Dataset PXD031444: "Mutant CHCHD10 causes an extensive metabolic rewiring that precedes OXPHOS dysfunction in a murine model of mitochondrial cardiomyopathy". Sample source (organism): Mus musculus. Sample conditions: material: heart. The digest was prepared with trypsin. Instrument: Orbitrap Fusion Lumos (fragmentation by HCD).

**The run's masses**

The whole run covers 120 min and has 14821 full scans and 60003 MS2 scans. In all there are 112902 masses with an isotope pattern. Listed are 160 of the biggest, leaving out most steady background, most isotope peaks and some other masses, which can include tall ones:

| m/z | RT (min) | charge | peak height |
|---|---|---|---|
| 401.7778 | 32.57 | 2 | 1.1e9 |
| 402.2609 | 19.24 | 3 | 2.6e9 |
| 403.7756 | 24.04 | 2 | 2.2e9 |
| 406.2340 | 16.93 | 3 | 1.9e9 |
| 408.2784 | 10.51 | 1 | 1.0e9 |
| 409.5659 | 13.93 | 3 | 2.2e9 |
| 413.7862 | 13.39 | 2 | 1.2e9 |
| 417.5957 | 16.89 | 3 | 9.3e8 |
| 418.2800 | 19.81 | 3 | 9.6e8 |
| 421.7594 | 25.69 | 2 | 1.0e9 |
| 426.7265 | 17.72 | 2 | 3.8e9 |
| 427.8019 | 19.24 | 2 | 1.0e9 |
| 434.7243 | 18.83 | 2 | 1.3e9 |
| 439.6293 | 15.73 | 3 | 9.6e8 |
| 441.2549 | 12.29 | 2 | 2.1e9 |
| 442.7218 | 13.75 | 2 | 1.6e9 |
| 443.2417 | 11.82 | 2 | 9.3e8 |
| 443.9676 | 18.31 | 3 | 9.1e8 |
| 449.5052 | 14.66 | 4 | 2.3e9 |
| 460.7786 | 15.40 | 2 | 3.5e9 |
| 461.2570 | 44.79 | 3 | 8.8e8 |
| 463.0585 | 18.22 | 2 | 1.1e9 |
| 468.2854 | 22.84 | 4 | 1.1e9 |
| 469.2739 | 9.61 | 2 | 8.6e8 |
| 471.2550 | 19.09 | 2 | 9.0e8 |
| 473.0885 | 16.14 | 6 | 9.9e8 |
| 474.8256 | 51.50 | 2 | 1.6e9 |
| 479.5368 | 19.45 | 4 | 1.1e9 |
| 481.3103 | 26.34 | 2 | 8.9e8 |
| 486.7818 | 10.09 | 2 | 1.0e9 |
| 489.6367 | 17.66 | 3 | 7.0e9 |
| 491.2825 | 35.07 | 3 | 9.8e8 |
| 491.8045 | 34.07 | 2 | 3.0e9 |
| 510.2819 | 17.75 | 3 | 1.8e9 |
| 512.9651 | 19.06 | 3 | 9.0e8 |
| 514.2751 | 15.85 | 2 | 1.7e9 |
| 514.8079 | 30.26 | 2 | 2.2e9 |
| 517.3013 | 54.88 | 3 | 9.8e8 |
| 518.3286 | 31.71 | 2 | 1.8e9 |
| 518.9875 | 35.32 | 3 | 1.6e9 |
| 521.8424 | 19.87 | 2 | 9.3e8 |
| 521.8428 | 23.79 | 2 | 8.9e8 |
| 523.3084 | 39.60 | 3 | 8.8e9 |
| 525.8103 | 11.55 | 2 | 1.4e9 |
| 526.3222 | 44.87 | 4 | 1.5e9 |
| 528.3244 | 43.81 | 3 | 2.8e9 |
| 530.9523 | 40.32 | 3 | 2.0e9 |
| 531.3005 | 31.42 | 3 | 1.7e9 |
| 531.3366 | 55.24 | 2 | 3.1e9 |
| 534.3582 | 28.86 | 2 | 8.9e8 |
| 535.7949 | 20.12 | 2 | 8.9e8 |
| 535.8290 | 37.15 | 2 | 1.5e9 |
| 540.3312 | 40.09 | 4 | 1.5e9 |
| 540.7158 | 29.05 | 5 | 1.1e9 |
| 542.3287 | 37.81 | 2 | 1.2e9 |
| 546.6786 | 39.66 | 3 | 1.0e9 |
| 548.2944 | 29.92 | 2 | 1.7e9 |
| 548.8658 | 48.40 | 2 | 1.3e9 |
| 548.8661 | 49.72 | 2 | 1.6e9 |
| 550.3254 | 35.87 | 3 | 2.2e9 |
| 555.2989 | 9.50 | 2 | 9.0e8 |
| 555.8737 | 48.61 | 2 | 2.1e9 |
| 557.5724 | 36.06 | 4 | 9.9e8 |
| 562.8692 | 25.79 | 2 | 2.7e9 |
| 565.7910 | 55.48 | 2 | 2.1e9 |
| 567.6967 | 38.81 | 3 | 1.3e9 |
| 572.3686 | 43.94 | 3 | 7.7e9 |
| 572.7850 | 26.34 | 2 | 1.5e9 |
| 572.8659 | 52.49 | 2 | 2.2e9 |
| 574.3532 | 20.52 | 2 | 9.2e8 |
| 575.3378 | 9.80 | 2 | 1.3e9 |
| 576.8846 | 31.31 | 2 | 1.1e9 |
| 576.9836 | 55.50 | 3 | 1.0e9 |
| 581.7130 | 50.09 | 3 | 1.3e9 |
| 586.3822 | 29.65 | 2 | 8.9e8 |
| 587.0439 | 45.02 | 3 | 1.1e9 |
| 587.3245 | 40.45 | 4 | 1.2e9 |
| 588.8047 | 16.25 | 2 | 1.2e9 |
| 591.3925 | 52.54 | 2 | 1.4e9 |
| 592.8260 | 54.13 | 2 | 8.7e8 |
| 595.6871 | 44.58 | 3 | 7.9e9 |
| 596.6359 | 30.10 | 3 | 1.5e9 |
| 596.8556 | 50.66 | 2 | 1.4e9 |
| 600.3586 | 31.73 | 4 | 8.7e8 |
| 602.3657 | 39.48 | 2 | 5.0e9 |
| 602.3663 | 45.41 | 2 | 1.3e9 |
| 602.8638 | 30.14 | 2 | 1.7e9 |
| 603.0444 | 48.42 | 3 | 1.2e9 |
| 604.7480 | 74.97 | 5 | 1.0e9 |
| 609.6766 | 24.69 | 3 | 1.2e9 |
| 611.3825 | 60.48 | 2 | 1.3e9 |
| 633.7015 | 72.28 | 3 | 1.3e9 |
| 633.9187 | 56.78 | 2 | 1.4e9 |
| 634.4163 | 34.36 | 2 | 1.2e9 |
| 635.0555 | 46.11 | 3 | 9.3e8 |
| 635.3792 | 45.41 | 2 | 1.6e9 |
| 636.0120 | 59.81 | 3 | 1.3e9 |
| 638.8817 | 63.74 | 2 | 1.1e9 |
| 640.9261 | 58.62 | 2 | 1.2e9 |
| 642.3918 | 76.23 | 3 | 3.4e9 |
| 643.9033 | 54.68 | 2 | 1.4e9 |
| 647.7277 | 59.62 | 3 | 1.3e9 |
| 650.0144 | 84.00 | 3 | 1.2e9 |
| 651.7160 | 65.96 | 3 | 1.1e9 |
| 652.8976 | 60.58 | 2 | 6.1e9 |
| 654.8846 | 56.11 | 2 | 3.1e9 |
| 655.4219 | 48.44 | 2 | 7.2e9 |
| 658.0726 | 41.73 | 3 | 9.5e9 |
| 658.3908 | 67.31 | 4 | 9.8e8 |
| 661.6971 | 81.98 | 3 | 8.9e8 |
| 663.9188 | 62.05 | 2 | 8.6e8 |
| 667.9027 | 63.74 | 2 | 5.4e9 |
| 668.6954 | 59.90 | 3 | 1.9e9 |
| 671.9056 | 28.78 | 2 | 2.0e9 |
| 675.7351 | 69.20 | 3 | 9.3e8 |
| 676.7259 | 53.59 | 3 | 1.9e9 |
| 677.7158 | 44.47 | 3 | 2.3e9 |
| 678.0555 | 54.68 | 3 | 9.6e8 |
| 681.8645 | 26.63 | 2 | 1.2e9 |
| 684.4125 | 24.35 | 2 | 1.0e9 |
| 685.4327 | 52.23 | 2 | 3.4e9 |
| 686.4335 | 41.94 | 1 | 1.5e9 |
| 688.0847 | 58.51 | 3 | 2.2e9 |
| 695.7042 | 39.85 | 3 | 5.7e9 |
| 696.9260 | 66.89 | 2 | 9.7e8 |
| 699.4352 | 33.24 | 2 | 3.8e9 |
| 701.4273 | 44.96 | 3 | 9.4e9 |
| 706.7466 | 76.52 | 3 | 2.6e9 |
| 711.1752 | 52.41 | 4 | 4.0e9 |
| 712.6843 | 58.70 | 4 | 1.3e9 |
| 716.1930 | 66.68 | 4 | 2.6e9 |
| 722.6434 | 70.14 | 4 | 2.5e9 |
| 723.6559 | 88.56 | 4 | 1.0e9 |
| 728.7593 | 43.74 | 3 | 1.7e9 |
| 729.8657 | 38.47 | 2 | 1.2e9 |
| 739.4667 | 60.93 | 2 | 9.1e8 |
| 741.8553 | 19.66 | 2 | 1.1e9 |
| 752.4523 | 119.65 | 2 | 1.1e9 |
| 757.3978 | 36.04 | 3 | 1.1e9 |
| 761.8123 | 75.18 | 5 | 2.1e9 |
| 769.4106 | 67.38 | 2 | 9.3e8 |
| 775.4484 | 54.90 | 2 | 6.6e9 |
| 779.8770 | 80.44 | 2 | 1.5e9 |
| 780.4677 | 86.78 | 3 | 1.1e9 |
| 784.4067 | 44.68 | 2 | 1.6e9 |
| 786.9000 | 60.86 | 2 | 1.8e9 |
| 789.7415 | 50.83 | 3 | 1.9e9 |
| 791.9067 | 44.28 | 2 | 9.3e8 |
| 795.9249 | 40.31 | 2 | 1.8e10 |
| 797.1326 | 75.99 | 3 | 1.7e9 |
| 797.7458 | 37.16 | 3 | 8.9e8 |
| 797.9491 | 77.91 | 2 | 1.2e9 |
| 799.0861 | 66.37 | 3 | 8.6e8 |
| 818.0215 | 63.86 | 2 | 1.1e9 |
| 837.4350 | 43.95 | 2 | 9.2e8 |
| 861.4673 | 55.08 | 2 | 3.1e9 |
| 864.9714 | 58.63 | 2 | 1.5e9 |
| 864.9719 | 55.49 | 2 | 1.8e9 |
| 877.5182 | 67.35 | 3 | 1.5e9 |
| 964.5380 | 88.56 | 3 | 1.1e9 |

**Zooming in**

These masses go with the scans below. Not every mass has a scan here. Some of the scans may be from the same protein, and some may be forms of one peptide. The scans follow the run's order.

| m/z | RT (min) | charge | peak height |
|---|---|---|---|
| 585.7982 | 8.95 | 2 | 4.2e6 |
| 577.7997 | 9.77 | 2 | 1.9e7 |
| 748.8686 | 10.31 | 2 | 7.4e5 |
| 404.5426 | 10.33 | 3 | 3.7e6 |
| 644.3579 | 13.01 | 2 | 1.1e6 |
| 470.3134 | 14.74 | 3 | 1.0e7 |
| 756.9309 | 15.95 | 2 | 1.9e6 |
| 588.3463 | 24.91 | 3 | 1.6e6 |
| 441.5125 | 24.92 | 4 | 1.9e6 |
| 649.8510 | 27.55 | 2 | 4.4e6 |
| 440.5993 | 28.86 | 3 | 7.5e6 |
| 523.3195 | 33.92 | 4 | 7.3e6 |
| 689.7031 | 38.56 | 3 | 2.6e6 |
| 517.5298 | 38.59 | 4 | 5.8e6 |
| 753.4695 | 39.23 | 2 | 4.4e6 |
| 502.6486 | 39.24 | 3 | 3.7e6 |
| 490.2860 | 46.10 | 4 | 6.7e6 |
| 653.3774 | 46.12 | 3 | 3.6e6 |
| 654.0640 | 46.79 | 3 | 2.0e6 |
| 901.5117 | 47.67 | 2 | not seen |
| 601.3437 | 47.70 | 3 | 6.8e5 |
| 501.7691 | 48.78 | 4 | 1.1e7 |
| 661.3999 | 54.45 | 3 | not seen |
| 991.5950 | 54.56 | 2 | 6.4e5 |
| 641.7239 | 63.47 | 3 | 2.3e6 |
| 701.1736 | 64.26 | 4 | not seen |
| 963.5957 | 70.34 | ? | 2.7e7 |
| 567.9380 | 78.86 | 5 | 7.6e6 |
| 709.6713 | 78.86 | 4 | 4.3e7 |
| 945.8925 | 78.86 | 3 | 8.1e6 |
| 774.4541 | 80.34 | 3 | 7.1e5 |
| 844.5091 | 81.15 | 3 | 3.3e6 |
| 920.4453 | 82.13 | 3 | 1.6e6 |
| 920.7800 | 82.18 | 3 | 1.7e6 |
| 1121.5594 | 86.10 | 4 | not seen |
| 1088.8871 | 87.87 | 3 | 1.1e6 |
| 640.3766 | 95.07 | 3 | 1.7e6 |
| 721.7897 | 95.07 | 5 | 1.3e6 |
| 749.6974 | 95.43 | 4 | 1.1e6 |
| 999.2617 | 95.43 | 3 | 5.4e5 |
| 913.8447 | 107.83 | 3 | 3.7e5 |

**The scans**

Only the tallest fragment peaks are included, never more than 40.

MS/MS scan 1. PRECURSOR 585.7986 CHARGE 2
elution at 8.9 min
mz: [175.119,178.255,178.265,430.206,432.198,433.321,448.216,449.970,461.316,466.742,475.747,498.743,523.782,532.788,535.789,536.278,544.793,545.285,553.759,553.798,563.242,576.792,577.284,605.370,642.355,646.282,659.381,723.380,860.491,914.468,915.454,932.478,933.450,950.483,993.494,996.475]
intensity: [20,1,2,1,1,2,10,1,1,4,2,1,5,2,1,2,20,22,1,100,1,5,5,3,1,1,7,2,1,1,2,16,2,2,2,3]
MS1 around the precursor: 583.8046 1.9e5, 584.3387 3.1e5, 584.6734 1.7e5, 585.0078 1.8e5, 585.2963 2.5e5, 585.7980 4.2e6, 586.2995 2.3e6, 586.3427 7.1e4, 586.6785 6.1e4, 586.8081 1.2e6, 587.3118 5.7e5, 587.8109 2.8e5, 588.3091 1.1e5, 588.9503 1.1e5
Proposed sequence: (+304.21)-RM(+15.99)DASDR
Posterior probability: 98%
Close rivals: n/a
From: Aldehyde dehydrogenase, mitochondrial (Aldh2, P47738)
Labelled peaks: y1 175.119; y4-H2O 430.206; a1 433.321; y4 448.216; b1 461.316; b6^2 498.743; parent-CH4SO^2 553.798; y5 563.242; parent-H2O^2 576.792; parent-NH3^2 577.284; y6-CH4SO 646.282; b3-CH4SO 659.381; b3 723.380; b6-CH4SO 932.478; b6 996.475

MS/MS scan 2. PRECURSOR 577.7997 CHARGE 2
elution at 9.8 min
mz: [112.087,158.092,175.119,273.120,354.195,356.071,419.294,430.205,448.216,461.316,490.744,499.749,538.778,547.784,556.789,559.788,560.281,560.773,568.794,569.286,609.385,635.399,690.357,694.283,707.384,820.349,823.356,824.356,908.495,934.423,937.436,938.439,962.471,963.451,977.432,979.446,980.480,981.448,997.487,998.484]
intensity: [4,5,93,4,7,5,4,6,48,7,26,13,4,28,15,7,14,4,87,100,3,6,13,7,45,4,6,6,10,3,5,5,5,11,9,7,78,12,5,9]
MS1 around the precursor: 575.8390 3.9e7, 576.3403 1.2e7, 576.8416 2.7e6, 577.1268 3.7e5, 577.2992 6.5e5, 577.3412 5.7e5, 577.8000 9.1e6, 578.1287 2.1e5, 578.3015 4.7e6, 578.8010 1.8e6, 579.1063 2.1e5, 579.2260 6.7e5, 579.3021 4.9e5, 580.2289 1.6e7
Against scan 1, this peptide measures about 16.00 Da lighter. Recurring here: that scan's b1, y1 and y4. Shifted by that mass, divided by the ion's charge: scan 1's b3 to 707.384, b6 to 980.480, b6^2 to 490.744.
Proposed sequence: (+304.21)-RMDASDR
Posterior probability: 85%
Close rivals: n/a
From: Aldehyde dehydrogenase, mitochondrial (Aldh2, P47738)
Labelled peaks: imm(R-NH3) 112.087; y1-NH3 158.092; y1 175.119; y2-NH3 273.120; y4-H2O 430.205; y4 448.216; b1 461.316; b6^2 490.744; parent-H2O^2 568.794; parent-NH3^2 569.286; b3-NH3 690.357; y6 694.283; b3 707.384; b6-H2O 962.471; b6-NH3 963.451; b6 980.480

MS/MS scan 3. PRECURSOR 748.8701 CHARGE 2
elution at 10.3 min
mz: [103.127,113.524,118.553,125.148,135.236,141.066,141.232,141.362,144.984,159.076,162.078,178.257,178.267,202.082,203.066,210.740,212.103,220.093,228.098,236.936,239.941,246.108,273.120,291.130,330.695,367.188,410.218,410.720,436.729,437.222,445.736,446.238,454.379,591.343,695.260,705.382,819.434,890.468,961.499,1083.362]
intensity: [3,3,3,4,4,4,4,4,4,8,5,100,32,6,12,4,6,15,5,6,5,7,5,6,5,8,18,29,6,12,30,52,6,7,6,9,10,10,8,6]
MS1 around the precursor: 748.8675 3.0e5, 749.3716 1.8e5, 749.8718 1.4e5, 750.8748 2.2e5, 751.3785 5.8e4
Proposed sequence: (+304.21)-GQTNNAASASASN
Posterior probability: 99%
Close rivals: n/a
From: Glycogen synthase kinase-3 beta (Gsk3b, Q9WV60)
Labelled peaks: y2-H2O 202.082; y2-NH3 203.066; y2 220.093; y3-H2O 273.120; y3 291.130; b3 591.343; b4 705.382; b5 819.434; b6 890.468; b7 961.499

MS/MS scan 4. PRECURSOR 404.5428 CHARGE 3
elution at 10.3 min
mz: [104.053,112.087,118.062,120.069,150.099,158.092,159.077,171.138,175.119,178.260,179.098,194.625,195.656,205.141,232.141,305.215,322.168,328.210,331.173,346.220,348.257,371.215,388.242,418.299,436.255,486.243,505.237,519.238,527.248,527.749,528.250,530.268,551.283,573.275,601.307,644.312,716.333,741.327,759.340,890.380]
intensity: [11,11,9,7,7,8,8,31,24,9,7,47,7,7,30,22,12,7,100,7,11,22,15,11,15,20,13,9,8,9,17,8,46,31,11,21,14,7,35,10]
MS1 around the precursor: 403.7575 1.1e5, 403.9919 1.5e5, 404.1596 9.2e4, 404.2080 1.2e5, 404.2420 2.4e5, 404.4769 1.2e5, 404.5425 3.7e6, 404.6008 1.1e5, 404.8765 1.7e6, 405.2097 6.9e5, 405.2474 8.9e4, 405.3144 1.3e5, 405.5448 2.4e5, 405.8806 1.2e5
Proposed sequence: (+304.21)-MDASDRGR
Posterior probability: 99%
Close rivals: n/a
From: Aldehyde dehydrogenase, mitochondrial (Aldh2, P47738)
Labelled peaks: imm(M) 104.053; imm(R-NH3) 112.087; y1-NH3 158.092; internal-AS 159.077; y1 175.119; y3^2 194.625; y2 232.141; whole tag 305.215; y6-H2O^2 322.168; y6^2 331.173; y3-NH3 371.215; y3 388.242; b1 436.255; y4-NH3 486.243; b2 551.283; y5-NH3 573.275; y6-NH3 644.312; y7-NH3 759.340

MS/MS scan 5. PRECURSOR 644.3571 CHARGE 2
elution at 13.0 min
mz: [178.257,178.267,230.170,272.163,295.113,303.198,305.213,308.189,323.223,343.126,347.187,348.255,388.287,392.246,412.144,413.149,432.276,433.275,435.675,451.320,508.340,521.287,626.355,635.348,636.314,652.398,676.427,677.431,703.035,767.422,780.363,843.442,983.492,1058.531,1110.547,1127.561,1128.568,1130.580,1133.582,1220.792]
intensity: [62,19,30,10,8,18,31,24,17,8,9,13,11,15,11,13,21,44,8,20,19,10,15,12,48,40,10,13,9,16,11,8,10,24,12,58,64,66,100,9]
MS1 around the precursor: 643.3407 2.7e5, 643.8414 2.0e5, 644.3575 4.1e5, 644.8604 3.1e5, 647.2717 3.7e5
Proposed sequence: (+304.21)-SEDGSGK(+304.21)
Posterior probability: 98%
Close rivals: n/a
From: Hexokinase-1 (Hk1, P17710) (or a close relative)
Labelled peaks: whole tag 305.213; b1 392.246; y1 451.320; y2 508.340; b2 521.287; parent-H2O^2 635.348; b3 636.314; y4 652.398; y5 767.422; b5 780.363

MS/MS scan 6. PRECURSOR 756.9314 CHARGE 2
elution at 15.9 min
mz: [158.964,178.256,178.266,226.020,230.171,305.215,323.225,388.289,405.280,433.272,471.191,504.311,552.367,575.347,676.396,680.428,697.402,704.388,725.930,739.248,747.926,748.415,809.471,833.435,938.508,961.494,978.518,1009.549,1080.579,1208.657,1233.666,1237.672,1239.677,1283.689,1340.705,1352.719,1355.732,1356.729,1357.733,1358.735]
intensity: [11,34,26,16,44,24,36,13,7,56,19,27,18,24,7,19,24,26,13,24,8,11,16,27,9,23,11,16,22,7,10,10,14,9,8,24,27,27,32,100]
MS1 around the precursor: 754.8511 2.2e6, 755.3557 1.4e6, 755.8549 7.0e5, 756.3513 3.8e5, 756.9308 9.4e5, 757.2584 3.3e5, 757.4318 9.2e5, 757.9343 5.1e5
Proposed sequence: (+304.21)-QAAEEQK(+304.21)T
Posterior probability: 99%
Close rivals: n/a
From: Cytochrome c oxidase assembly protein COX14 (Cox14, Q8BH51)
Labelled peaks: whole tag 305.215; a1 405.280; b1 433.272; b2 504.311; y2 552.367; b3 575.347; a4 676.396; y3 680.428; b7^2 697.402; b4 704.388; parent-H2O^2 747.926; parent-NH3^2 748.415; y4 809.471; b5 833.435; y5 938.508; b6 961.494; y6 1009.549; y7 1080.579

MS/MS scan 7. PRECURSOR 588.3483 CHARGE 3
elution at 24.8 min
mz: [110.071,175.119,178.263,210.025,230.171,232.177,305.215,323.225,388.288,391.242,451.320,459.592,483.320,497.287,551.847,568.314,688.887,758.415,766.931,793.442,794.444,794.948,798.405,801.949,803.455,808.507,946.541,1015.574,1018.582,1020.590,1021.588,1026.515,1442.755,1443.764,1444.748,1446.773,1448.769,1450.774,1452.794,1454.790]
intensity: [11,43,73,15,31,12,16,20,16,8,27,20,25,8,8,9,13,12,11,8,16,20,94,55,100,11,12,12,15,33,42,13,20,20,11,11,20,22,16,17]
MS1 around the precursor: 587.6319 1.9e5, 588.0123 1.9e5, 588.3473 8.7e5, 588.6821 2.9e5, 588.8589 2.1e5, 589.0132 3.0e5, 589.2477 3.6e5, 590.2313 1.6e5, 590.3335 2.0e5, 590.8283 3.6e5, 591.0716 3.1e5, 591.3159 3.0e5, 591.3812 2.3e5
Proposed sequence: (+304.21)-K(+304.21)LDHC(+57.02)NIVR
Posterior probability: 99%
Close rivals: n/a
From: Glycogen synthase kinase-3 beta (Gsk3b, Q9WV60) (or a close relative)
Labelled peaks: imm(H) 110.071; y1 175.119; whole tag 305.215; b3^2 483.320; b4^2 551.847; b6^2 688.887; y6 798.405; y8 1026.515

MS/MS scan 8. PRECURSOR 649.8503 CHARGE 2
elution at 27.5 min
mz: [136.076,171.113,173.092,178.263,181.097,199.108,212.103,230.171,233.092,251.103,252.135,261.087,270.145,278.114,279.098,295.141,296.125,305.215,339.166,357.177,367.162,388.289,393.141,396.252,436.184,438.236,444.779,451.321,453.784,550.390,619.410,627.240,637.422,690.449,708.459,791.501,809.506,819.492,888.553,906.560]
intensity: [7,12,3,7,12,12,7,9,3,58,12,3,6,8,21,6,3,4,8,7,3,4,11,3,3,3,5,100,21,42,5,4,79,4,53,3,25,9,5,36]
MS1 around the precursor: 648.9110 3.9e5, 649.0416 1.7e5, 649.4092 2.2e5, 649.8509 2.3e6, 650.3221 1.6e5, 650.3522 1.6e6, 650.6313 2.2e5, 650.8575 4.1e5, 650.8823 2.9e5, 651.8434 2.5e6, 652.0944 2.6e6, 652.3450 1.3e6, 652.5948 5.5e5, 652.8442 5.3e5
Proposed sequence: DYNPTASVK(+304.21)
Posterior probability: 99%
Close rivals: n/a
From: Hexokinase-1 (Hk1, P17710)
Labelled peaks: imm(Y) 136.076; internal-PT-CO 171.113; internal-TA 173.092; internal-PT-H2O 181.097; internal-PT 199.108; internal-NP 212.103; a2 251.103; internal-PTA-H2O 252.135; b2-H2O 261.087; internal-PTA 270.145; internal-YN 278.114; b2 279.098; whole tag 305.215; internal-PTAS 357.177; b3 393.141; y5-H2O^2 396.252; y6-H2O^2 444.779; y1 451.321; y6^2 453.784; y2 550.390; y3-H2O 619.410; y3 637.422; y4-H2O 690.449; y4 708.459; y5-H2O 791.501; y5 809.506; y6-H2O 888.553; y6 906.560

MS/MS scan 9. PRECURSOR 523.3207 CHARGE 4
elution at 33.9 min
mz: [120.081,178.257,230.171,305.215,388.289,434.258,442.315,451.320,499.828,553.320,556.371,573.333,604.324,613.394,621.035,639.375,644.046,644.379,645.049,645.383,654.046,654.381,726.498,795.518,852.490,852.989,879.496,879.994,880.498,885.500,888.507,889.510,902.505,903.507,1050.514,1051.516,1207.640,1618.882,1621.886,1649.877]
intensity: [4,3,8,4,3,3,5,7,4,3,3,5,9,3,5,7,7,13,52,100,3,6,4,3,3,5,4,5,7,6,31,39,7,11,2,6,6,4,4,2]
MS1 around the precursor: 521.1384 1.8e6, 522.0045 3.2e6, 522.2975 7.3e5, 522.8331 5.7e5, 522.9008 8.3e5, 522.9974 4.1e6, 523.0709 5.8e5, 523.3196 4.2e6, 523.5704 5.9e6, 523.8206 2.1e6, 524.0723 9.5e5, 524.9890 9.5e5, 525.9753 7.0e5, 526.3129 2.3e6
Proposed sequence: (+304.21)-ERFQNLDK(+304.21)K(+304.21)
Posterior probability: 90%
Close rivals: n/a
From: Actin-related protein 2/3 complex subunit 1B (Arpc1b, Q9WV32)
Labelled peaks: imm(F) 120.081; whole tag 305.215; b1 434.258; y2^2 442.315; y1 451.320; y3^2 499.828; y4^2 556.371; b2-NH3 573.333; b7^2 604.324; y5^2 613.394; b7 1207.640

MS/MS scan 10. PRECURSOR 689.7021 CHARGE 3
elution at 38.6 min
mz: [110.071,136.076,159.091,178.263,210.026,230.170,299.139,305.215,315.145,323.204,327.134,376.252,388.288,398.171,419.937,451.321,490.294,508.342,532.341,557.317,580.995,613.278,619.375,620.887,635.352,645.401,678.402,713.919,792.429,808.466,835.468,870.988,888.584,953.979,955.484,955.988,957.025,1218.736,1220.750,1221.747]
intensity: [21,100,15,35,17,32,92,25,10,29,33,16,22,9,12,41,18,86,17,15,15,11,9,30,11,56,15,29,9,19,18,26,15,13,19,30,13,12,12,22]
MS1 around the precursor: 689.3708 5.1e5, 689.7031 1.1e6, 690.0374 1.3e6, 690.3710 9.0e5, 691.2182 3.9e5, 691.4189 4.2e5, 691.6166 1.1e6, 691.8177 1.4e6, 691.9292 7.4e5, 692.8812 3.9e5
Proposed sequence: YYAGWADK(+304.21)YHGK(+304.21)
Posterior probability: 99%
Close rivals: n/a
From: Aldehyde dehydrogenase, mitochondrial (Aldh2, P47738)
Labelled peaks: imm(H) 110.071; imm(Y) 136.076; imm(W) 159.091; a2 299.139; whole tag 305.215; internal-AGW 315.145; y3^2 323.204; b2 327.134; b3 398.171; y1 451.321; y2 508.342; y9^3 557.317; y10^3 580.995; internal-ADK(+304.21) 619.375; y5^2 620.887; y11^3 635.352; y3 645.401; y6^2 678.402; y7^2 713.919; y4 808.466; y9^2 835.468; y10^2 870.988

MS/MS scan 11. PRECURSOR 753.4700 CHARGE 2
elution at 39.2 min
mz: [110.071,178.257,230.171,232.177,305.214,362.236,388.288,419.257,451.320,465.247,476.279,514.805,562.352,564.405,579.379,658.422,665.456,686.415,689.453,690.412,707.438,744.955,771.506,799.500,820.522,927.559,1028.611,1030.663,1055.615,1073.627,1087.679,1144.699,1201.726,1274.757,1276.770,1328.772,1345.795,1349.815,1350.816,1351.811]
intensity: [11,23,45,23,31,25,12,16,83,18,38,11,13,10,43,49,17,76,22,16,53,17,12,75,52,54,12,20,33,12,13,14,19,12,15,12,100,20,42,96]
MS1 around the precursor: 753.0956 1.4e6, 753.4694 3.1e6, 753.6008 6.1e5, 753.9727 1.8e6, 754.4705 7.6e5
Proposed sequence: (+304.21)-GGGPILQQK(+304.21)
Posterior probability: 99%
Close rivals: n/a
From: Protein phosphatase 1 regulatory subunit 3A (Ppp1r3a, Q99MR9)
Labelled peaks: whole tag 305.214; b1 362.236; b2 419.257; y1 451.320; b3 476.279; y2-NH3 562.352; y2 579.379; a5 658.422; b5 686.415; y3-NH3 690.412; y3 707.438; parent-NH3^2 744.955; a6 771.506; b6 799.500; y4 820.522; b7 927.559; y6 1030.663; b8 1055.615; y7 1087.679; y8 1144.699

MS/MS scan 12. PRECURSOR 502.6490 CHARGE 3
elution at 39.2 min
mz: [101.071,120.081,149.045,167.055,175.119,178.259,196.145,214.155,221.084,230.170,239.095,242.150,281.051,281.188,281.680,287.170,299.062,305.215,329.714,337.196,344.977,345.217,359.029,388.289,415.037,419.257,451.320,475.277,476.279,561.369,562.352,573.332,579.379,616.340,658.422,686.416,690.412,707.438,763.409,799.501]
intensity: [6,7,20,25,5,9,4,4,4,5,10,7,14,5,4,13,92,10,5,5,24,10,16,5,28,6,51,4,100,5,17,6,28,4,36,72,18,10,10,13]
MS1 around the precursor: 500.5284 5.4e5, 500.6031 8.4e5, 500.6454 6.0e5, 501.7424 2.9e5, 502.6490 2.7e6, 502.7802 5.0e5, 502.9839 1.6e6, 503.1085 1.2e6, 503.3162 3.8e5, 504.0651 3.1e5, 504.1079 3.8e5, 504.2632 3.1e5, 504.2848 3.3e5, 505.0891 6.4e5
The same neutral mass as scan 11, in a different charge state and at about the same time. Shared peaks include scan 11's b2, b3, b5, b6, y1, y2 and y3.
Proposed sequence: (+304.21)-GGGPILQQK(+304.21)
Posterior probability: 99%
Close rivals: n/a
From: Protein phosphatase 1 regulatory subunit 3A (Ppp1r3a, Q99MR9)
Labelled peaks: imm(Q) 101.071; internal-LQ-CO 214.155; internal-LQ 242.150; y2-NH3^2 281.680; whole tag 305.215; b2 419.257; y1 451.320; b3 476.279; y2-H2O 561.369; y2-NH3 562.352; b4 573.332; y2 579.379; a5 658.422; b5 686.416; y3-NH3 690.412; y3 707.438; b6 799.501

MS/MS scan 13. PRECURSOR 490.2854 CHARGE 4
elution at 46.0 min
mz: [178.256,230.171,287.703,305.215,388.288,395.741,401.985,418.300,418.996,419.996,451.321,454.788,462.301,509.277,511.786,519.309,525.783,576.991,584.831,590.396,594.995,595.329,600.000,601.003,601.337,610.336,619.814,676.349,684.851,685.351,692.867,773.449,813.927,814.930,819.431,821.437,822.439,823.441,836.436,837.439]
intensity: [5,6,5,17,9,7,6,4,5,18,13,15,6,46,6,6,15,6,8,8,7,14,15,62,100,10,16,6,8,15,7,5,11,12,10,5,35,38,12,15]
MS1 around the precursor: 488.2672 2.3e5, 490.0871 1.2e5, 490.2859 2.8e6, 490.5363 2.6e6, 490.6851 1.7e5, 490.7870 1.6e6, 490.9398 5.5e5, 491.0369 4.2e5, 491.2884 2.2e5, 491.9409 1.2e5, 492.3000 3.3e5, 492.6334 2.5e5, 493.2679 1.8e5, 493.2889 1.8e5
Proposed sequence: (+304.21)-LRSEMEMGLRK(+304.21)
Posterior probability: 99%
Close rivals: n/a
From: Hexokinase-1 (Hk1, P17710)
Labelled peaks: b2^2 287.703; whole tag 305.215; b4^2 395.741; b1 418.300; y1 451.321; y5^2 454.788; y6^2 519.309; b6^2 525.783; y7^2 584.831; y2-NH3 590.396; b8^2 619.814; y9^2 692.867; b4-NH3 773.449

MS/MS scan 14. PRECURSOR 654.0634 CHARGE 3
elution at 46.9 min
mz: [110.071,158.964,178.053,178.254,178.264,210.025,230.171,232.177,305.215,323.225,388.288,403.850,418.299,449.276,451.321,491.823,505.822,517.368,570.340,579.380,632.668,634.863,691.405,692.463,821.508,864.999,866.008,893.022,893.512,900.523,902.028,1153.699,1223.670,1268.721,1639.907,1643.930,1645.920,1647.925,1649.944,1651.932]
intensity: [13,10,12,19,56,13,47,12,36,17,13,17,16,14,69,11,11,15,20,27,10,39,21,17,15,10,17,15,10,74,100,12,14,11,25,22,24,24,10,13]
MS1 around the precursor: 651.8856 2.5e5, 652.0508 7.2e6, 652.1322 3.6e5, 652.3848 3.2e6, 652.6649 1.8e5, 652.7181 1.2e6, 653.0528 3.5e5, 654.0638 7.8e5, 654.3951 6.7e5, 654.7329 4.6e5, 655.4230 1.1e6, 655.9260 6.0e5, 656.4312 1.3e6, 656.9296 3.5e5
Proposed sequence: (+304.21)-K(+304.21)C(+57.02)LEELQK(+304.21)
Posterior probability: 99%
Close rivals: n/a
From: Proteasome subunit beta type-2 (Psmb2, Q9R1P3)
Labelled peaks: whole tag 305.215; b2^2 449.276; y1 451.321; b3^2 505.822; b4^2 570.340; y2 579.380; b5^2 634.863; b6^2 691.405; y3 692.463; y4 821.508; y7 1223.670; b5 1268.721

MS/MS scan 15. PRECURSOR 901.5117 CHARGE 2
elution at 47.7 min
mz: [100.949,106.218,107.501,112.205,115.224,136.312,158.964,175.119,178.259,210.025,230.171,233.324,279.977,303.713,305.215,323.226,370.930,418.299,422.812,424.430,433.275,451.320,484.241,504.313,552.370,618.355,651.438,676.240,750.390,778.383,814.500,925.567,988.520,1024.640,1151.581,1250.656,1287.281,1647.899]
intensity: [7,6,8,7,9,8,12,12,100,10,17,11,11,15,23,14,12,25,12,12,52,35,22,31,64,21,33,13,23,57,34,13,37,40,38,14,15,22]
Proposed sequence: (+304.21)-QANC(+57.02)PLYVTK(+304.21)
Posterior probability: 99%
Close rivals: n/a
From: Dihydropyrimidinase-related protein 4 (Dpysl4, O35098)
Labelled peaks: whole tag 305.215; b1 433.275; y1 451.320; b2 504.313; y2 552.370; b3 618.355; y3 651.438; a4 750.390; b4 778.383; y4 814.500; b6 988.520; y6 1024.640; b7 1151.581; b8 1250.656

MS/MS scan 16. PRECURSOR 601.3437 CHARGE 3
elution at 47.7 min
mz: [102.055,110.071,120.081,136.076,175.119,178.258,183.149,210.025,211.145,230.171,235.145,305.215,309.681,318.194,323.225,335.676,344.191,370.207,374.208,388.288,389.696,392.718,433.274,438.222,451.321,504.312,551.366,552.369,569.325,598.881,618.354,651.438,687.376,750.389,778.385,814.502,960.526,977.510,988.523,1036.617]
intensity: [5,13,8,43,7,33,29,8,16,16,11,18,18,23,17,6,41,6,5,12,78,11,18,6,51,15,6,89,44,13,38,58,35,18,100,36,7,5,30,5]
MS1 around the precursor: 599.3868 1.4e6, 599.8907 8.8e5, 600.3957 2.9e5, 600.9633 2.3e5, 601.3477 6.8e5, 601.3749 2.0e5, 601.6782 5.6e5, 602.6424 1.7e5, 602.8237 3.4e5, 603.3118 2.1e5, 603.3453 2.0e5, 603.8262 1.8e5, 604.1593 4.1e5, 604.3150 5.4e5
The same neutral mass as scan 15, in a different charge state and at about the same time. Recurring here: that scan's b2, b3, b4, b6, y1, y2, y3 and y4.
Proposed sequence: (+304.21)-QANC(+57.02)PLYVTK(+304.21)
Posterior probability: 99%
Close rivals: n/a
From: Dihydropyrimidinase-related protein 4 (Dpysl4, O35098)
Labelled peaks: imm(Y) 136.076; internal-PL-CO 183.149; internal-PL 211.145; whole tag 305.215; internal-PLY 374.208; b1 433.274; y1 451.321; b2 504.312; y2 552.369; b3 618.354; y3 651.438; a4 750.389; b4 778.385; y4 814.502; a6 960.526; b6 988.523

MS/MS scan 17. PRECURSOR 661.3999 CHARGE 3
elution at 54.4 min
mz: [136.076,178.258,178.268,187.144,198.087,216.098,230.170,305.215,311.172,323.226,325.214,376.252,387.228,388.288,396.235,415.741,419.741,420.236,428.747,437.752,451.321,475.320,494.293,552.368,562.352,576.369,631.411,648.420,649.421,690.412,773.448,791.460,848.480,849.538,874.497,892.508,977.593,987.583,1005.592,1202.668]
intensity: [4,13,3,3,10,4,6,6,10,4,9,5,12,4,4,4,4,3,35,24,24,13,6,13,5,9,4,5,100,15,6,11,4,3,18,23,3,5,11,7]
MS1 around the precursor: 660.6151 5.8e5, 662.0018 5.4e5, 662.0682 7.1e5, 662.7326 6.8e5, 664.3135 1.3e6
Proposed sequence: (+304.21)-AVTNTTLQSIPTK(+304.21)
Posterior probability: 99%
Close rivals: n/a
From: Protein phosphatase 1 regulatory subunit 3A (Ppp1r3a, Q99MR9)
Labelled peaks: internal-TN-H2O 198.087; internal-TN 216.098; whole tag 305.215; y3^2 325.214; b1 376.252; y1 451.321; b2 475.320; y2 552.368; b3 576.369; y3-H2O 631.411; y3 649.421; b4 690.412; b5-H2O 773.448; b5 791.460; y5 849.538; b6-H2O 874.497; b6 892.508; y6 977.593; b7-H2O 987.583; b7 1005.592; b9-H2O 1202.668

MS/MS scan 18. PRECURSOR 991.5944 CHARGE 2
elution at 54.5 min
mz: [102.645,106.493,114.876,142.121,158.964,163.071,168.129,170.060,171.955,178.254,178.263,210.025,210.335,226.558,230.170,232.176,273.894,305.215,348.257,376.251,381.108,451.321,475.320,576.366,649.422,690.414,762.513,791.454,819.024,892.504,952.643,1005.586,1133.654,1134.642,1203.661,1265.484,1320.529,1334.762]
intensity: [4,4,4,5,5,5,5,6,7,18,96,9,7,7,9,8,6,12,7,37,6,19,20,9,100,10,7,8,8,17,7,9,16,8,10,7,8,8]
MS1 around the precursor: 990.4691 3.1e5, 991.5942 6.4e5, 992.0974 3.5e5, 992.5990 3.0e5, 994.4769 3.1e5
The same neutral mass as scan 17, in a different charge state and at about the same time. Recurring here: scan 17's b2, b3, b4, b5, b6, b7, y1 and y3.
Proposed sequence: (+304.21)-AVTNTTLQSIPTK(+304.21)
Posterior probability: 99%
Close rivals: n/a
From: Protein phosphatase 1 regulatory subunit 3A (Ppp1r3a, Q99MR9)
Labelled peaks: whole tag 305.215; a1 348.257; b1 376.251; y1 451.321; b2 475.320; b3 576.366; y3 649.422; b4 690.414; y4 762.513; b5 791.454; b6 892.504; b7 1005.586; b8 1133.654; b9-NH3 1203.661

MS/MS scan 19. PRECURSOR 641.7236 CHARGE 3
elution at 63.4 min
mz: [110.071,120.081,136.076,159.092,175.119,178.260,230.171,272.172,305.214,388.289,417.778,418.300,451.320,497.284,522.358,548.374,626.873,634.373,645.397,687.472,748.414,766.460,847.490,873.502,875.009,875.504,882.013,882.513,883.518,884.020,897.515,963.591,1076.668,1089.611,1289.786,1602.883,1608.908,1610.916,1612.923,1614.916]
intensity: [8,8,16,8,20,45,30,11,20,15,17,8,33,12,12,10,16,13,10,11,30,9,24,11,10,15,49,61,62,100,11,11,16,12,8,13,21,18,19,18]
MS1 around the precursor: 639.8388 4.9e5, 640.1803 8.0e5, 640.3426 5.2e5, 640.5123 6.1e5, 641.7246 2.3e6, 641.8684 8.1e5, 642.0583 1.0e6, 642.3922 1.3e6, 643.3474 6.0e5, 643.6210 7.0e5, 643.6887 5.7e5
Proposed sequence: (+304.21)-SLENVLEINK(+304.21)R
Posterior probability: 99%
Close rivals: n/a
From: Disks large homolog 4 (Dlg4, Q62108)
Labelled peaks: y1 175.119; whole tag 305.214; y4^2 417.778; b3 634.373; y8^2 645.397; b4 748.414; y10^2 766.460; b5 847.490; y5 963.591; y6 1076.668; b7 1089.611; y8 1289.786

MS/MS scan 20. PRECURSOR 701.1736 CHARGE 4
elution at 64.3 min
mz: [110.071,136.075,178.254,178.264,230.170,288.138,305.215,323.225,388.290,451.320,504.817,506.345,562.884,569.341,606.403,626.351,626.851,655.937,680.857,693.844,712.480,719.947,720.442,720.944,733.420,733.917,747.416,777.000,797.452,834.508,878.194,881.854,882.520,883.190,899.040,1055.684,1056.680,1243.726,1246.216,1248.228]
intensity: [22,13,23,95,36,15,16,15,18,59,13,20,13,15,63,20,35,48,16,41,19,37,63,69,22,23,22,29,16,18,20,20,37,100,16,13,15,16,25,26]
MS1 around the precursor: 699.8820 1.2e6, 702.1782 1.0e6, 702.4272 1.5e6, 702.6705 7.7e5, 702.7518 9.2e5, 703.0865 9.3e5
Proposed sequence: no reliable match

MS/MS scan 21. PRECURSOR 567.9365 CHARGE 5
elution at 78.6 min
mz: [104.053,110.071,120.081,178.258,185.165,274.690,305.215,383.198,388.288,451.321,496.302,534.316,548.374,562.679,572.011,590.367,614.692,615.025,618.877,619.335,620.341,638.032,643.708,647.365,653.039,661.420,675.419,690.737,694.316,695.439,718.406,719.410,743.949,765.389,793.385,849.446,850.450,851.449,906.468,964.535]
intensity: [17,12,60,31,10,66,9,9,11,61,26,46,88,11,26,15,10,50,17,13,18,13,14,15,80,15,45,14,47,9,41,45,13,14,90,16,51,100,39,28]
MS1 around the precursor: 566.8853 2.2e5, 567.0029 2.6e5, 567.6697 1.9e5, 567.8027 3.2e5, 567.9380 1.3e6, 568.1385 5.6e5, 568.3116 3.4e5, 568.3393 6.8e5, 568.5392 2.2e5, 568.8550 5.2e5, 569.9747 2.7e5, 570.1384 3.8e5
Proposed sequence: (+304.21)-VIDK(+304.21)DGIHNLENIAFPK(+304.21)
Posterior probability: 99%
Close rivals: n/a
From: Proteasome subunit beta type-2 (Psmb2, Q9R1P3)
Labelled peaks: imm(H) 110.071; imm(F) 120.081; y2^2 274.690; whole tag 305.215; y1 451.321; b8^3 496.302; b9^3 534.316; y2 548.374; b10^3 572.011; b5^2 590.367; b11^3 615.025; b6^2 618.877; b12^3 653.039; internal-IDK(+304.21) 661.420; b7^2 675.419; b13^3 690.737; y3 695.439; b8^2 743.949

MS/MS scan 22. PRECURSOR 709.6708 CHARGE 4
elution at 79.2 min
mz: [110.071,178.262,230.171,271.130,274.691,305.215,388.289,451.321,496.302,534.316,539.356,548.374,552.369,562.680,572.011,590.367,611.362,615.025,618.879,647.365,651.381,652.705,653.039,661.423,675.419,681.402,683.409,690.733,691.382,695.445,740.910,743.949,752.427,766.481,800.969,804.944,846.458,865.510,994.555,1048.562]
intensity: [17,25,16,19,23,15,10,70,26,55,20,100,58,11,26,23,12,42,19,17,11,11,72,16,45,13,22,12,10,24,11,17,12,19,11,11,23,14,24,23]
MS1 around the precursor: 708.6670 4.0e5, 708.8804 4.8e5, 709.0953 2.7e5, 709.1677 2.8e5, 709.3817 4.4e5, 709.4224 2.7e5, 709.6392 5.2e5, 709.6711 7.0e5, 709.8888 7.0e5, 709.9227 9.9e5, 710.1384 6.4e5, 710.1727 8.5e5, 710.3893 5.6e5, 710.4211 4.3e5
The same neutral mass as scan 21, at another charge. Shared peaks include scan 21's b10^3, b11^3, b12^3, b13^3, y1, y2, y2^2 and y3.
Proposed sequence: (+304.21)-VIDK(+304.21)DGIHNLENIAFPK(+304.21)
Posterior probability: 99%
Close rivals: n/a
From: Proteasome subunit beta type-2 (Psmb2, Q9R1P3)
Labelled peaks: imm(H) 110.071; y2^2 274.691; whole tag 305.215; y1 451.321; b8^3 496.302; b9^3 534.316; y2 548.374; b10^3 572.011; b5^2 590.367; b11^3 615.025; b6^2 618.879; b12^3 653.039; internal-IDK(+304.21) 661.423; b7^2 675.419; b13^3 690.733; y3 695.445; b8^2 743.949; y4 766.481; b9^2 800.969

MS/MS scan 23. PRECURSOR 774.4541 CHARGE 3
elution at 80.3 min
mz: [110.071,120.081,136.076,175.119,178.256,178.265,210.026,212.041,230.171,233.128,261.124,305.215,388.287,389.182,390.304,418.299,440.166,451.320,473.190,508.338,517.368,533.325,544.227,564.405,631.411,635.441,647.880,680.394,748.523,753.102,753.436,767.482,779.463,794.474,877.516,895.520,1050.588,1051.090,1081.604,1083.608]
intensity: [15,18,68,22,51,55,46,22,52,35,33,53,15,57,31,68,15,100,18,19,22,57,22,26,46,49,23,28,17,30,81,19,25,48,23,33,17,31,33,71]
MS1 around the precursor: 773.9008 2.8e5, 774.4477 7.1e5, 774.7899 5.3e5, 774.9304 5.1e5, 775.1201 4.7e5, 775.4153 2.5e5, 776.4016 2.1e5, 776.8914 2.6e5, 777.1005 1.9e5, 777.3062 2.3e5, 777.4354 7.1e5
Proposed sequence: (+304.21)-IDFVGELNDK(+304.21)MK(+304.21)
Posterior probability: 90%
Close rivals: n/a
From: Puromycin-sensitive aminopeptidase (Npepps, Q11011)
Labelled peaks: imm(F) 120.081; whole tag 305.215; a1 390.304; b1 418.299; y1 451.320; b2 533.325; b3 680.394; b4 779.463

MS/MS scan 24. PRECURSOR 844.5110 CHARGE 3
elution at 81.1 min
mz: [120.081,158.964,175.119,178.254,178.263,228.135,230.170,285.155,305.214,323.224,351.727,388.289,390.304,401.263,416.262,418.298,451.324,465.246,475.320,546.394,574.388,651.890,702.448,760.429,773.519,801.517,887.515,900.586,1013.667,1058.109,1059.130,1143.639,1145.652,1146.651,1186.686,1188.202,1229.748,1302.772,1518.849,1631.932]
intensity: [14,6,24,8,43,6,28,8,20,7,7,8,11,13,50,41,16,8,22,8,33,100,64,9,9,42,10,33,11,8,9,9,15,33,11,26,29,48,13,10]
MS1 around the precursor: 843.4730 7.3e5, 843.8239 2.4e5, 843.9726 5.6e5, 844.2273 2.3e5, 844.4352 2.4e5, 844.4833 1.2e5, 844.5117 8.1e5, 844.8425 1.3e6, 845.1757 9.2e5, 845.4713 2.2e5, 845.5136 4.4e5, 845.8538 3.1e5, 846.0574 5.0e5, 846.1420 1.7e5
Proposed sequence: (+304.21)-LGVQVVITDPEK(+304.21)LDQIR
Posterior probability: 99%
Close rivals: n/a
From: T-complex protein 1 subunit alpha (Tcp1, P11983)
Labelled peaks: y1 175.119; internal-VQ 228.135; internal-GVQ 285.155; whole tag 305.214; a1 390.304; y3 416.262; b1 418.298; b2 475.320; a3 546.394; b3 574.388; y8^2 651.890; b4 702.448; a5 773.519; b5 801.517; internal-PEK(+304.21)LD 887.515; b6 900.586; b7 1013.667; b9 1229.748; y8 1302.772; y10 1518.849; y11 1631.932

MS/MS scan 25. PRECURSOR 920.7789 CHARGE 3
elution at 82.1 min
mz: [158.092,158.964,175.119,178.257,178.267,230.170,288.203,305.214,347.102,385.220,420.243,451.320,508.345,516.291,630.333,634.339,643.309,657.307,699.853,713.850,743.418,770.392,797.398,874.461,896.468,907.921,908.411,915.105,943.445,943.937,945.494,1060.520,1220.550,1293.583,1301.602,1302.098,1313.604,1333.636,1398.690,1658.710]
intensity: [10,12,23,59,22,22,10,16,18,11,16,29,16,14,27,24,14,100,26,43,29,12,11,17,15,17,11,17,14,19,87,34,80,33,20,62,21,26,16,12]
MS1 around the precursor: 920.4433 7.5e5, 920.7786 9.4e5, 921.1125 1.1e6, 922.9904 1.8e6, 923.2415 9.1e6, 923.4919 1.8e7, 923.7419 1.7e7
Proposed sequence: (+304.21)-FREC(+57.02)NMGNLIC(+57.02)DAMINNNLR with an M+1 precursor
Posterior probability: 99%
Close rivals: n/a
From: 5'-nucleotidase (Nt5e, Q61503)
Labelled peaks: y1-NH3 158.092; y1 175.119; y2 288.203; whole tag 305.214; internal-C(+57.02)DA 347.102; y3-NH3 385.220; y4 516.291; y5 630.333; b8^2 657.307; b9^2 713.850; y6 743.418; b10^2 770.392; y7 874.461; b12^2 907.921; b13^2 943.445; y8 945.494; y9 1060.520; y10 1220.550; b8 1313.604; y11 1333.636

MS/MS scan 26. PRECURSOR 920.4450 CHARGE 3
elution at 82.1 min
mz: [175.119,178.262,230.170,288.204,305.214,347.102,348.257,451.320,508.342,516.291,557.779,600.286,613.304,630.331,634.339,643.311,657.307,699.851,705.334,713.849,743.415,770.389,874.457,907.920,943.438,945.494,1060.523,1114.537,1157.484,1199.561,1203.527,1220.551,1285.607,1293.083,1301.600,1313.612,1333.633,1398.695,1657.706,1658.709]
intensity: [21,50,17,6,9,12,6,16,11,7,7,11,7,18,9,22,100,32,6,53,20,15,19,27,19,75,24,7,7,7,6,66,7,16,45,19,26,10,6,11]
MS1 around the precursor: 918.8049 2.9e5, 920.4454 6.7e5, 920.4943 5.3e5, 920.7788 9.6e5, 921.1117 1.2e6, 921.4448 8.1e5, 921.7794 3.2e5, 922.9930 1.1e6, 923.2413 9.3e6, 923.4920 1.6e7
Proposed sequence: (+304.21)-FREC(+57.02)NMGNLIC(+57.02)DAMINNNLR
Posterior probability: 99%
Close rivals: n/a
From: 5'-nucleotidase (Nt5e, Q61503)
Labelled peaks: y1 175.119; y2 288.204; whole tag 305.214; internal-C(+57.02)DA 347.102; y4 516.291; b7^2 600.286; y5-NH3 613.304; y5 630.331; b8^2 657.307; b9-NH3^2 705.334; b9^2 713.849; y6 743.415; b10^2 770.389; y7 874.457; b12^2 907.920; b13^2 943.438; y8 945.494; y9 1060.523; b7 1199.561; y10-NH3 1203.527; y10 1220.551; a8 1285.607; b8 1313.612; y11 1333.633

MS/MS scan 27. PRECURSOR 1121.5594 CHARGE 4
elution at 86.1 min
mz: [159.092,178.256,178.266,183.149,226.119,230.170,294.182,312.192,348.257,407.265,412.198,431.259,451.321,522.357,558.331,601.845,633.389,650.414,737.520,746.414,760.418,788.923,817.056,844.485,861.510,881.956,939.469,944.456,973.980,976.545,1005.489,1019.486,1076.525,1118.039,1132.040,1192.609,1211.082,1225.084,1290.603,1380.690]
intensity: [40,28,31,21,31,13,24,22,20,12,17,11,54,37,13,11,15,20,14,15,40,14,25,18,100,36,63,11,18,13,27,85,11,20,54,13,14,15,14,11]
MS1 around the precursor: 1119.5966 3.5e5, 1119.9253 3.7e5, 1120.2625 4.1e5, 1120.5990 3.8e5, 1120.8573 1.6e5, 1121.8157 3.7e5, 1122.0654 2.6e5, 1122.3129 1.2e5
Proposed sequence: (+304.21)-K(+304.21)FC(+57.02)ASGPYGGEDC(+57.02)PQWMVPITISTSEDPNQAK(+304.21)
Posterior probability: 99%
Close rivals: n/a
From: Puromycin-sensitive aminopeptidase (Npepps, Q11011)
Labelled peaks: imm(W) 159.092; internal-PQ 226.119; internal-PIT-H2O 294.182; internal-PIT 312.192; internal-PQW 412.198; y5^2 431.259; y1 451.321; y2 522.357; b4^2 558.331; b5^2 601.845; y3-NH3 633.389; y3 650.414; b1 737.520; b8^2 760.418; b9^2 788.923; y5-NH3 844.485; y5 861.510; b11^2 881.956; b12^2 939.469; y6 976.545; b13^2 1019.486; b15^2 1132.040; y8 1192.609; b16^2 1225.084; b17^2 1290.603; y10 1380.690

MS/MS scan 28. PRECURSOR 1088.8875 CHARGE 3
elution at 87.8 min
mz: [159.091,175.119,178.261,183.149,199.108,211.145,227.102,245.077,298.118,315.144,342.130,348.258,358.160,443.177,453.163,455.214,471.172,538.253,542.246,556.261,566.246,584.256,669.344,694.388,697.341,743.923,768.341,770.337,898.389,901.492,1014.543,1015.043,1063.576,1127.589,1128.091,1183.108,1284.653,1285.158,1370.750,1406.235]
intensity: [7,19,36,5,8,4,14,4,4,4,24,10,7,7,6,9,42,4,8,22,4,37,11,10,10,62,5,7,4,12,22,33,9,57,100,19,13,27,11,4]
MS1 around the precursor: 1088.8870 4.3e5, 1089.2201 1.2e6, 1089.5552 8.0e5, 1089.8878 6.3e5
Proposed sequence: not identified

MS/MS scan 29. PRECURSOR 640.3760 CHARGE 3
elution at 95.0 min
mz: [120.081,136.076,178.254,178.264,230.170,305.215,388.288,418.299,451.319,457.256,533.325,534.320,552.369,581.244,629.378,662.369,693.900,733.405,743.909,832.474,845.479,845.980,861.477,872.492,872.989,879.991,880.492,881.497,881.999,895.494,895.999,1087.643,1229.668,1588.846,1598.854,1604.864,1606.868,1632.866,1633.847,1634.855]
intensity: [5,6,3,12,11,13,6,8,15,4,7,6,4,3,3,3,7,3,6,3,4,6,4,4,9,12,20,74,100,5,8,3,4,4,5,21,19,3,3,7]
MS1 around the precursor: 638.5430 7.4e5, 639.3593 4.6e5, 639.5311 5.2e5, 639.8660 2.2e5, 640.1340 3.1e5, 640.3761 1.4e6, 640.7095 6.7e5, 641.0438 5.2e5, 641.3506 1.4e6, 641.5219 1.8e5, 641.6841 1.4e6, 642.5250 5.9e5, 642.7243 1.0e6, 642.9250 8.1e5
Proposed sequence: unknown

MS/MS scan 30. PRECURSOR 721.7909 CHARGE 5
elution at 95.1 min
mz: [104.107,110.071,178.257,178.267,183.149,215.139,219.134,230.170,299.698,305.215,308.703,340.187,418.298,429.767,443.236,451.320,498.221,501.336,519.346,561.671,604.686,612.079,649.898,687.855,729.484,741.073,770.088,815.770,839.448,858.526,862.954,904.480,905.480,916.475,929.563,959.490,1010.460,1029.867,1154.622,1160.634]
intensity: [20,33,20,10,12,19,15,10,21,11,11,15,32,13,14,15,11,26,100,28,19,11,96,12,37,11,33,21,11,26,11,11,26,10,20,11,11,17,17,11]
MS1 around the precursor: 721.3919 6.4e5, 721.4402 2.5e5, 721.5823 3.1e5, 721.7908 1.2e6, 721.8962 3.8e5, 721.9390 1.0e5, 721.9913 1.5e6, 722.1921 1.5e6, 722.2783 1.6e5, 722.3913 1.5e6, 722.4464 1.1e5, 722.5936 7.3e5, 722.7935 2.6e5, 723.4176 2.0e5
Proposed sequence: (+304.21)-LTPLEAC(+57.02)AHSFFDELRDPNVK(+304.21)LPNGR
Posterior probability: 99%
Close rivals: n/a
From: Glycogen synthase kinase-3 beta (Gsk3b, Q9WV60)
Labelled peaks: imm(H) 110.071; whole tag 305.215; internal-PLE 340.187; b1 418.298; y4 443.236; b2-H2O 501.336; b2 519.346; y12^3 561.671; y13^3 604.686; y9^2 649.898; b4 729.484; y16^3 741.073; y17^3 770.088; y18^3 815.770; y19^3 839.448; b5 858.526; y21^3 916.475; b6 929.563; y22^3 959.490; y17^2 1154.622; b8 1160.634

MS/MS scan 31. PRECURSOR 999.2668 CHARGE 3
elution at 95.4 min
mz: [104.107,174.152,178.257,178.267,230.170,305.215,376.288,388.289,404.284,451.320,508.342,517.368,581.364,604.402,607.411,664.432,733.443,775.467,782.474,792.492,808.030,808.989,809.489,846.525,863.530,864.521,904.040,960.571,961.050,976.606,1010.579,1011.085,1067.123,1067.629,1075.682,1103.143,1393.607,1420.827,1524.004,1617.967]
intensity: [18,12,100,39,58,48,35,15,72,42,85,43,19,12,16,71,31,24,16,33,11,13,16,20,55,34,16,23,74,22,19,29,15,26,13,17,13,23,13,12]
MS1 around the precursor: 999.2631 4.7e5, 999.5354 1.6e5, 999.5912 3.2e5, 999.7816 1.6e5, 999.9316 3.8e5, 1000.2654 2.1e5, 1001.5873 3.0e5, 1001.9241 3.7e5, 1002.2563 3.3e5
Proposed sequence: (+304.21)-VISELNGK(+304.21)NIEDVIAQGVGK(+304.21)
Posterior probability: 90%
Close rivals: n/a
From: Large ribosomal subunit protein P2 (Rplp2, P99027)
Labelled peaks: whole tag 305.215; a1 376.288; b1 404.284; y1 451.320; y2 508.342; b2 517.368; b3 604.402; y3 607.411; y4 664.432; b4 733.443; y5-NH3 775.467; b9^2 782.474; y5 792.492; b5 846.525; y6 863.530; b6 960.571; b12^2 961.050; y7 976.606; b13^2 1010.579; b13^2 M+1 1011.085; b14^2 1067.123; b14^2 M+1 1067.629; y8 1075.682

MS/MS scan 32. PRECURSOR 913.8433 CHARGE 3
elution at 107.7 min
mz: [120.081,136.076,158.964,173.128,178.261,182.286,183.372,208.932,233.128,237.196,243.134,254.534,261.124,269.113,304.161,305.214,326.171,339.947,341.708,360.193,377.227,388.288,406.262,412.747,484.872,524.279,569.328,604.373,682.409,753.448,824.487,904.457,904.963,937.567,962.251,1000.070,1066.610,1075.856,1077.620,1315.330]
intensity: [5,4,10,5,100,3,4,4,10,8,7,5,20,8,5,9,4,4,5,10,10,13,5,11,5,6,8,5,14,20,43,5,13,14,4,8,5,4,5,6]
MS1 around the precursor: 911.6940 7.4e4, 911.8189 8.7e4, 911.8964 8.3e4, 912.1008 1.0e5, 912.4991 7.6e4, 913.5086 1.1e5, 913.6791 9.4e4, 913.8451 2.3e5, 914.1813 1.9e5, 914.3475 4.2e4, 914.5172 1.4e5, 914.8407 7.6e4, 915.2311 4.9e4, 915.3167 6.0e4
Proposed sequence: (+304.21)-TYLAALETLDNGK(+304.21)PYVISY
Posterior probability: 99%
Close rivals: n/a
From: Aldehyde dehydrogenase, mitochondrial (Aldh2, P47738)
Labelled peaks: imm(Y) 136.076; y2 269.113; whole tag 305.214; internal-PYV 360.193; b1 406.262; b2 569.328; internal-NGK(+304.21) 604.373; b3 682.409; b4 753.448; b5 824.487; b6 937.567; b13^2 1000.070; b7 1066.610

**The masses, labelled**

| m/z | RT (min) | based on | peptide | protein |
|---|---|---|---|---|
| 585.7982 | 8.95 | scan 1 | (+304.21)-RM(+15.99)DASDR | Aldh2 |
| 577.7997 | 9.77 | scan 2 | (+304.21)-RMDASDR | Aldh2 |
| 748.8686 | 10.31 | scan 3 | (+304.21)-GQTNNAASASASN | Gsk3b |
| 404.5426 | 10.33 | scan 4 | (+304.21)-MDASDRGR | Aldh2 |
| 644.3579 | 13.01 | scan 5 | (+304.21)-SEDGSGK(+304.21) | Hk1 (or a close relative) |
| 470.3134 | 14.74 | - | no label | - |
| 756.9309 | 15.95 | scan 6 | (+304.21)-QAAEEQK(+304.21)T | Cox14 |
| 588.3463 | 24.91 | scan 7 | (+304.21)-K(+304.21)LDHC(+57.02)NIVR | Gsk3b (or a close relative) |
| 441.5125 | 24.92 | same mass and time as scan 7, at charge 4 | (+304.21)-K(+304.21)LDHC(+57.02)NIVR | Gsk3b (or a close relative) |
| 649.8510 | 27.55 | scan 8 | DYNPTASVK(+304.21) | Hk1 |
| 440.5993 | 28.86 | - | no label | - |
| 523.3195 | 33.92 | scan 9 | (+304.21)-ERFQNLDK(+304.21)K(+304.21) | Arpc1b |
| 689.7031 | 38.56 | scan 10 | YYAGWADK(+304.21)YHGK(+304.21) | Aldh2 |
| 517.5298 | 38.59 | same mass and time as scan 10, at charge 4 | YYAGWADK(+304.21)YHGK(+304.21) | Aldh2 |
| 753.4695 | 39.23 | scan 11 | (+304.21)-GGGPILQQK(+304.21) | Ppp1r3a |
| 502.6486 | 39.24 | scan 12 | (+304.21)-GGGPILQQK(+304.21) | Ppp1r3a |
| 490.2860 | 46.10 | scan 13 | (+304.21)-LRSEMEMGLRK(+304.21) | Hk1 |
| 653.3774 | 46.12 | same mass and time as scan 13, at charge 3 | (+304.21)-LRSEMEMGLRK(+304.21) | Hk1 |
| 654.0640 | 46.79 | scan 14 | (+304.21)-K(+304.21)C(+57.02)LEELQK(+304.21) | Psmb2 |
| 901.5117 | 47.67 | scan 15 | (+304.21)-QANC(+57.02)PLYVTK(+304.21) | Dpysl4 |
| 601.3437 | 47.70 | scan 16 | (+304.21)-QANC(+57.02)PLYVTK(+304.21) | Dpysl4 |
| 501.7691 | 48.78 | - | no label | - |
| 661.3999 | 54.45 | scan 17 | (+304.21)-AVTNTTLQSIPTK(+304.21) | Ppp1r3a |
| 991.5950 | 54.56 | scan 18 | (+304.21)-AVTNTTLQSIPTK(+304.21) | Ppp1r3a |
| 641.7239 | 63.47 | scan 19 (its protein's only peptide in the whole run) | (+304.21)-SLENVLEINK(+304.21)R | Dlg4 (rests on one peptide) |
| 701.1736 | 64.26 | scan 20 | no label | - |
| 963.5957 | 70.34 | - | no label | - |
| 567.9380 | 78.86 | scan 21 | (+304.21)-VIDK(+304.21)DGIHNLENIAFPK(+304.21) | Psmb2 |
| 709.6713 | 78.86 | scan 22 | (+304.21)-VIDK(+304.21)DGIHNLENIAFPK(+304.21) | Psmb2 |
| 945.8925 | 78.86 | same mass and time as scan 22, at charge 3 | (+304.21)-VIDK(+304.21)DGIHNLENIAFPK(+304.21) | Psmb2 |
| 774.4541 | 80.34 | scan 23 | (+304.21)-IDFVGELNDK(+304.21)MK(+304.21) | Npepps |
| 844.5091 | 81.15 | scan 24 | (+304.21)-LGVQVVITDPEK(+304.21)LDQIR | Tcp1 |
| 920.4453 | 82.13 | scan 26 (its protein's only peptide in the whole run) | (+304.21)-FREC(+57.02)NMGNLIC(+57.02)DAMINNNLR | Nt5e (rests on one peptide) |
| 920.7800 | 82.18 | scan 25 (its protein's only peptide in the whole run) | (+304.21)-FREC(+57.02)NMGNLIC(+57.02)DAMINNNLR with an M+1 precursor | Nt5e (rests on one peptide) |
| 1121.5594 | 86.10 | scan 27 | (+304.21)-K(+304.21)FC(+57.02)ASGPYGGEDC(+57.02)PQWMVPITISTSEDPNQAK(+304.21) | Npepps |
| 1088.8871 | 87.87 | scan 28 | no label | - |
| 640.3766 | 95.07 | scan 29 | no label | - |
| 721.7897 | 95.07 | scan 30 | (+304.21)-LTPLEAC(+57.02)AHSFFDELRDPNVK(+304.21)LPNGR | Gsk3b |
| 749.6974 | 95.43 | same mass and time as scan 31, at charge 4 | (+304.21)-VISELNGK(+304.21)NIEDVIAQGVGK(+304.21) | Rplp2 |
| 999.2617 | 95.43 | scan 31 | (+304.21)-VISELNGK(+304.21)NIEDVIAQGVGK(+304.21) | Rplp2 |
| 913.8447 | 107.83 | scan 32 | (+304.21)-TYLAALETLDNGK(+304.21)PYVISY | Aldh2 |

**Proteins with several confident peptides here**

- Scans 1, 2, 4, 10 and 32: 4 peptides of Aldehyde dehydrogenase, mitochondrial (Aldh2, P47738). These scans cover residues 97-105, 119-137 and 150-161 of its 519 residues.
- Scans 3, 7 and 30: 3 peptides of Glycogen synthase kinase-3 beta (Gsk3b, Q9WV60). These scans cover residues 103-111, 329-354 and 406-418 of its 420 residues. 1 of the peptides could also come from a close relative.
- Scans 5, 8 and 13: 3 peptides of Hexokinase-1 (Hk1, P17710). These scans cover residues 110-118, 547-557 and 949-955 of its 974 residues. 1 of the peptides could also come from a close relative.
- Scans 11, 12, 17 and 18: 2 peptides of Protein phosphatase 1 regulatory subunit 3A (Ppp1r3a, Q99MR9). These scans cover residues 909-921 and 959-967 of its 1089 residues.
- Scans 14, 21 and 22: 2 peptides of Proteasome subunit beta type-2 (Psmb2, Q9R1P3). These scans cover residues 162-169 and 182-198 of its 201 residues.
- Scans 23 and 27: 2 peptides of Puromycin-sensitive aminopeptidase (Npepps, Q11011). These scans cover residues 147-158 and 526-557 of its 920 residues.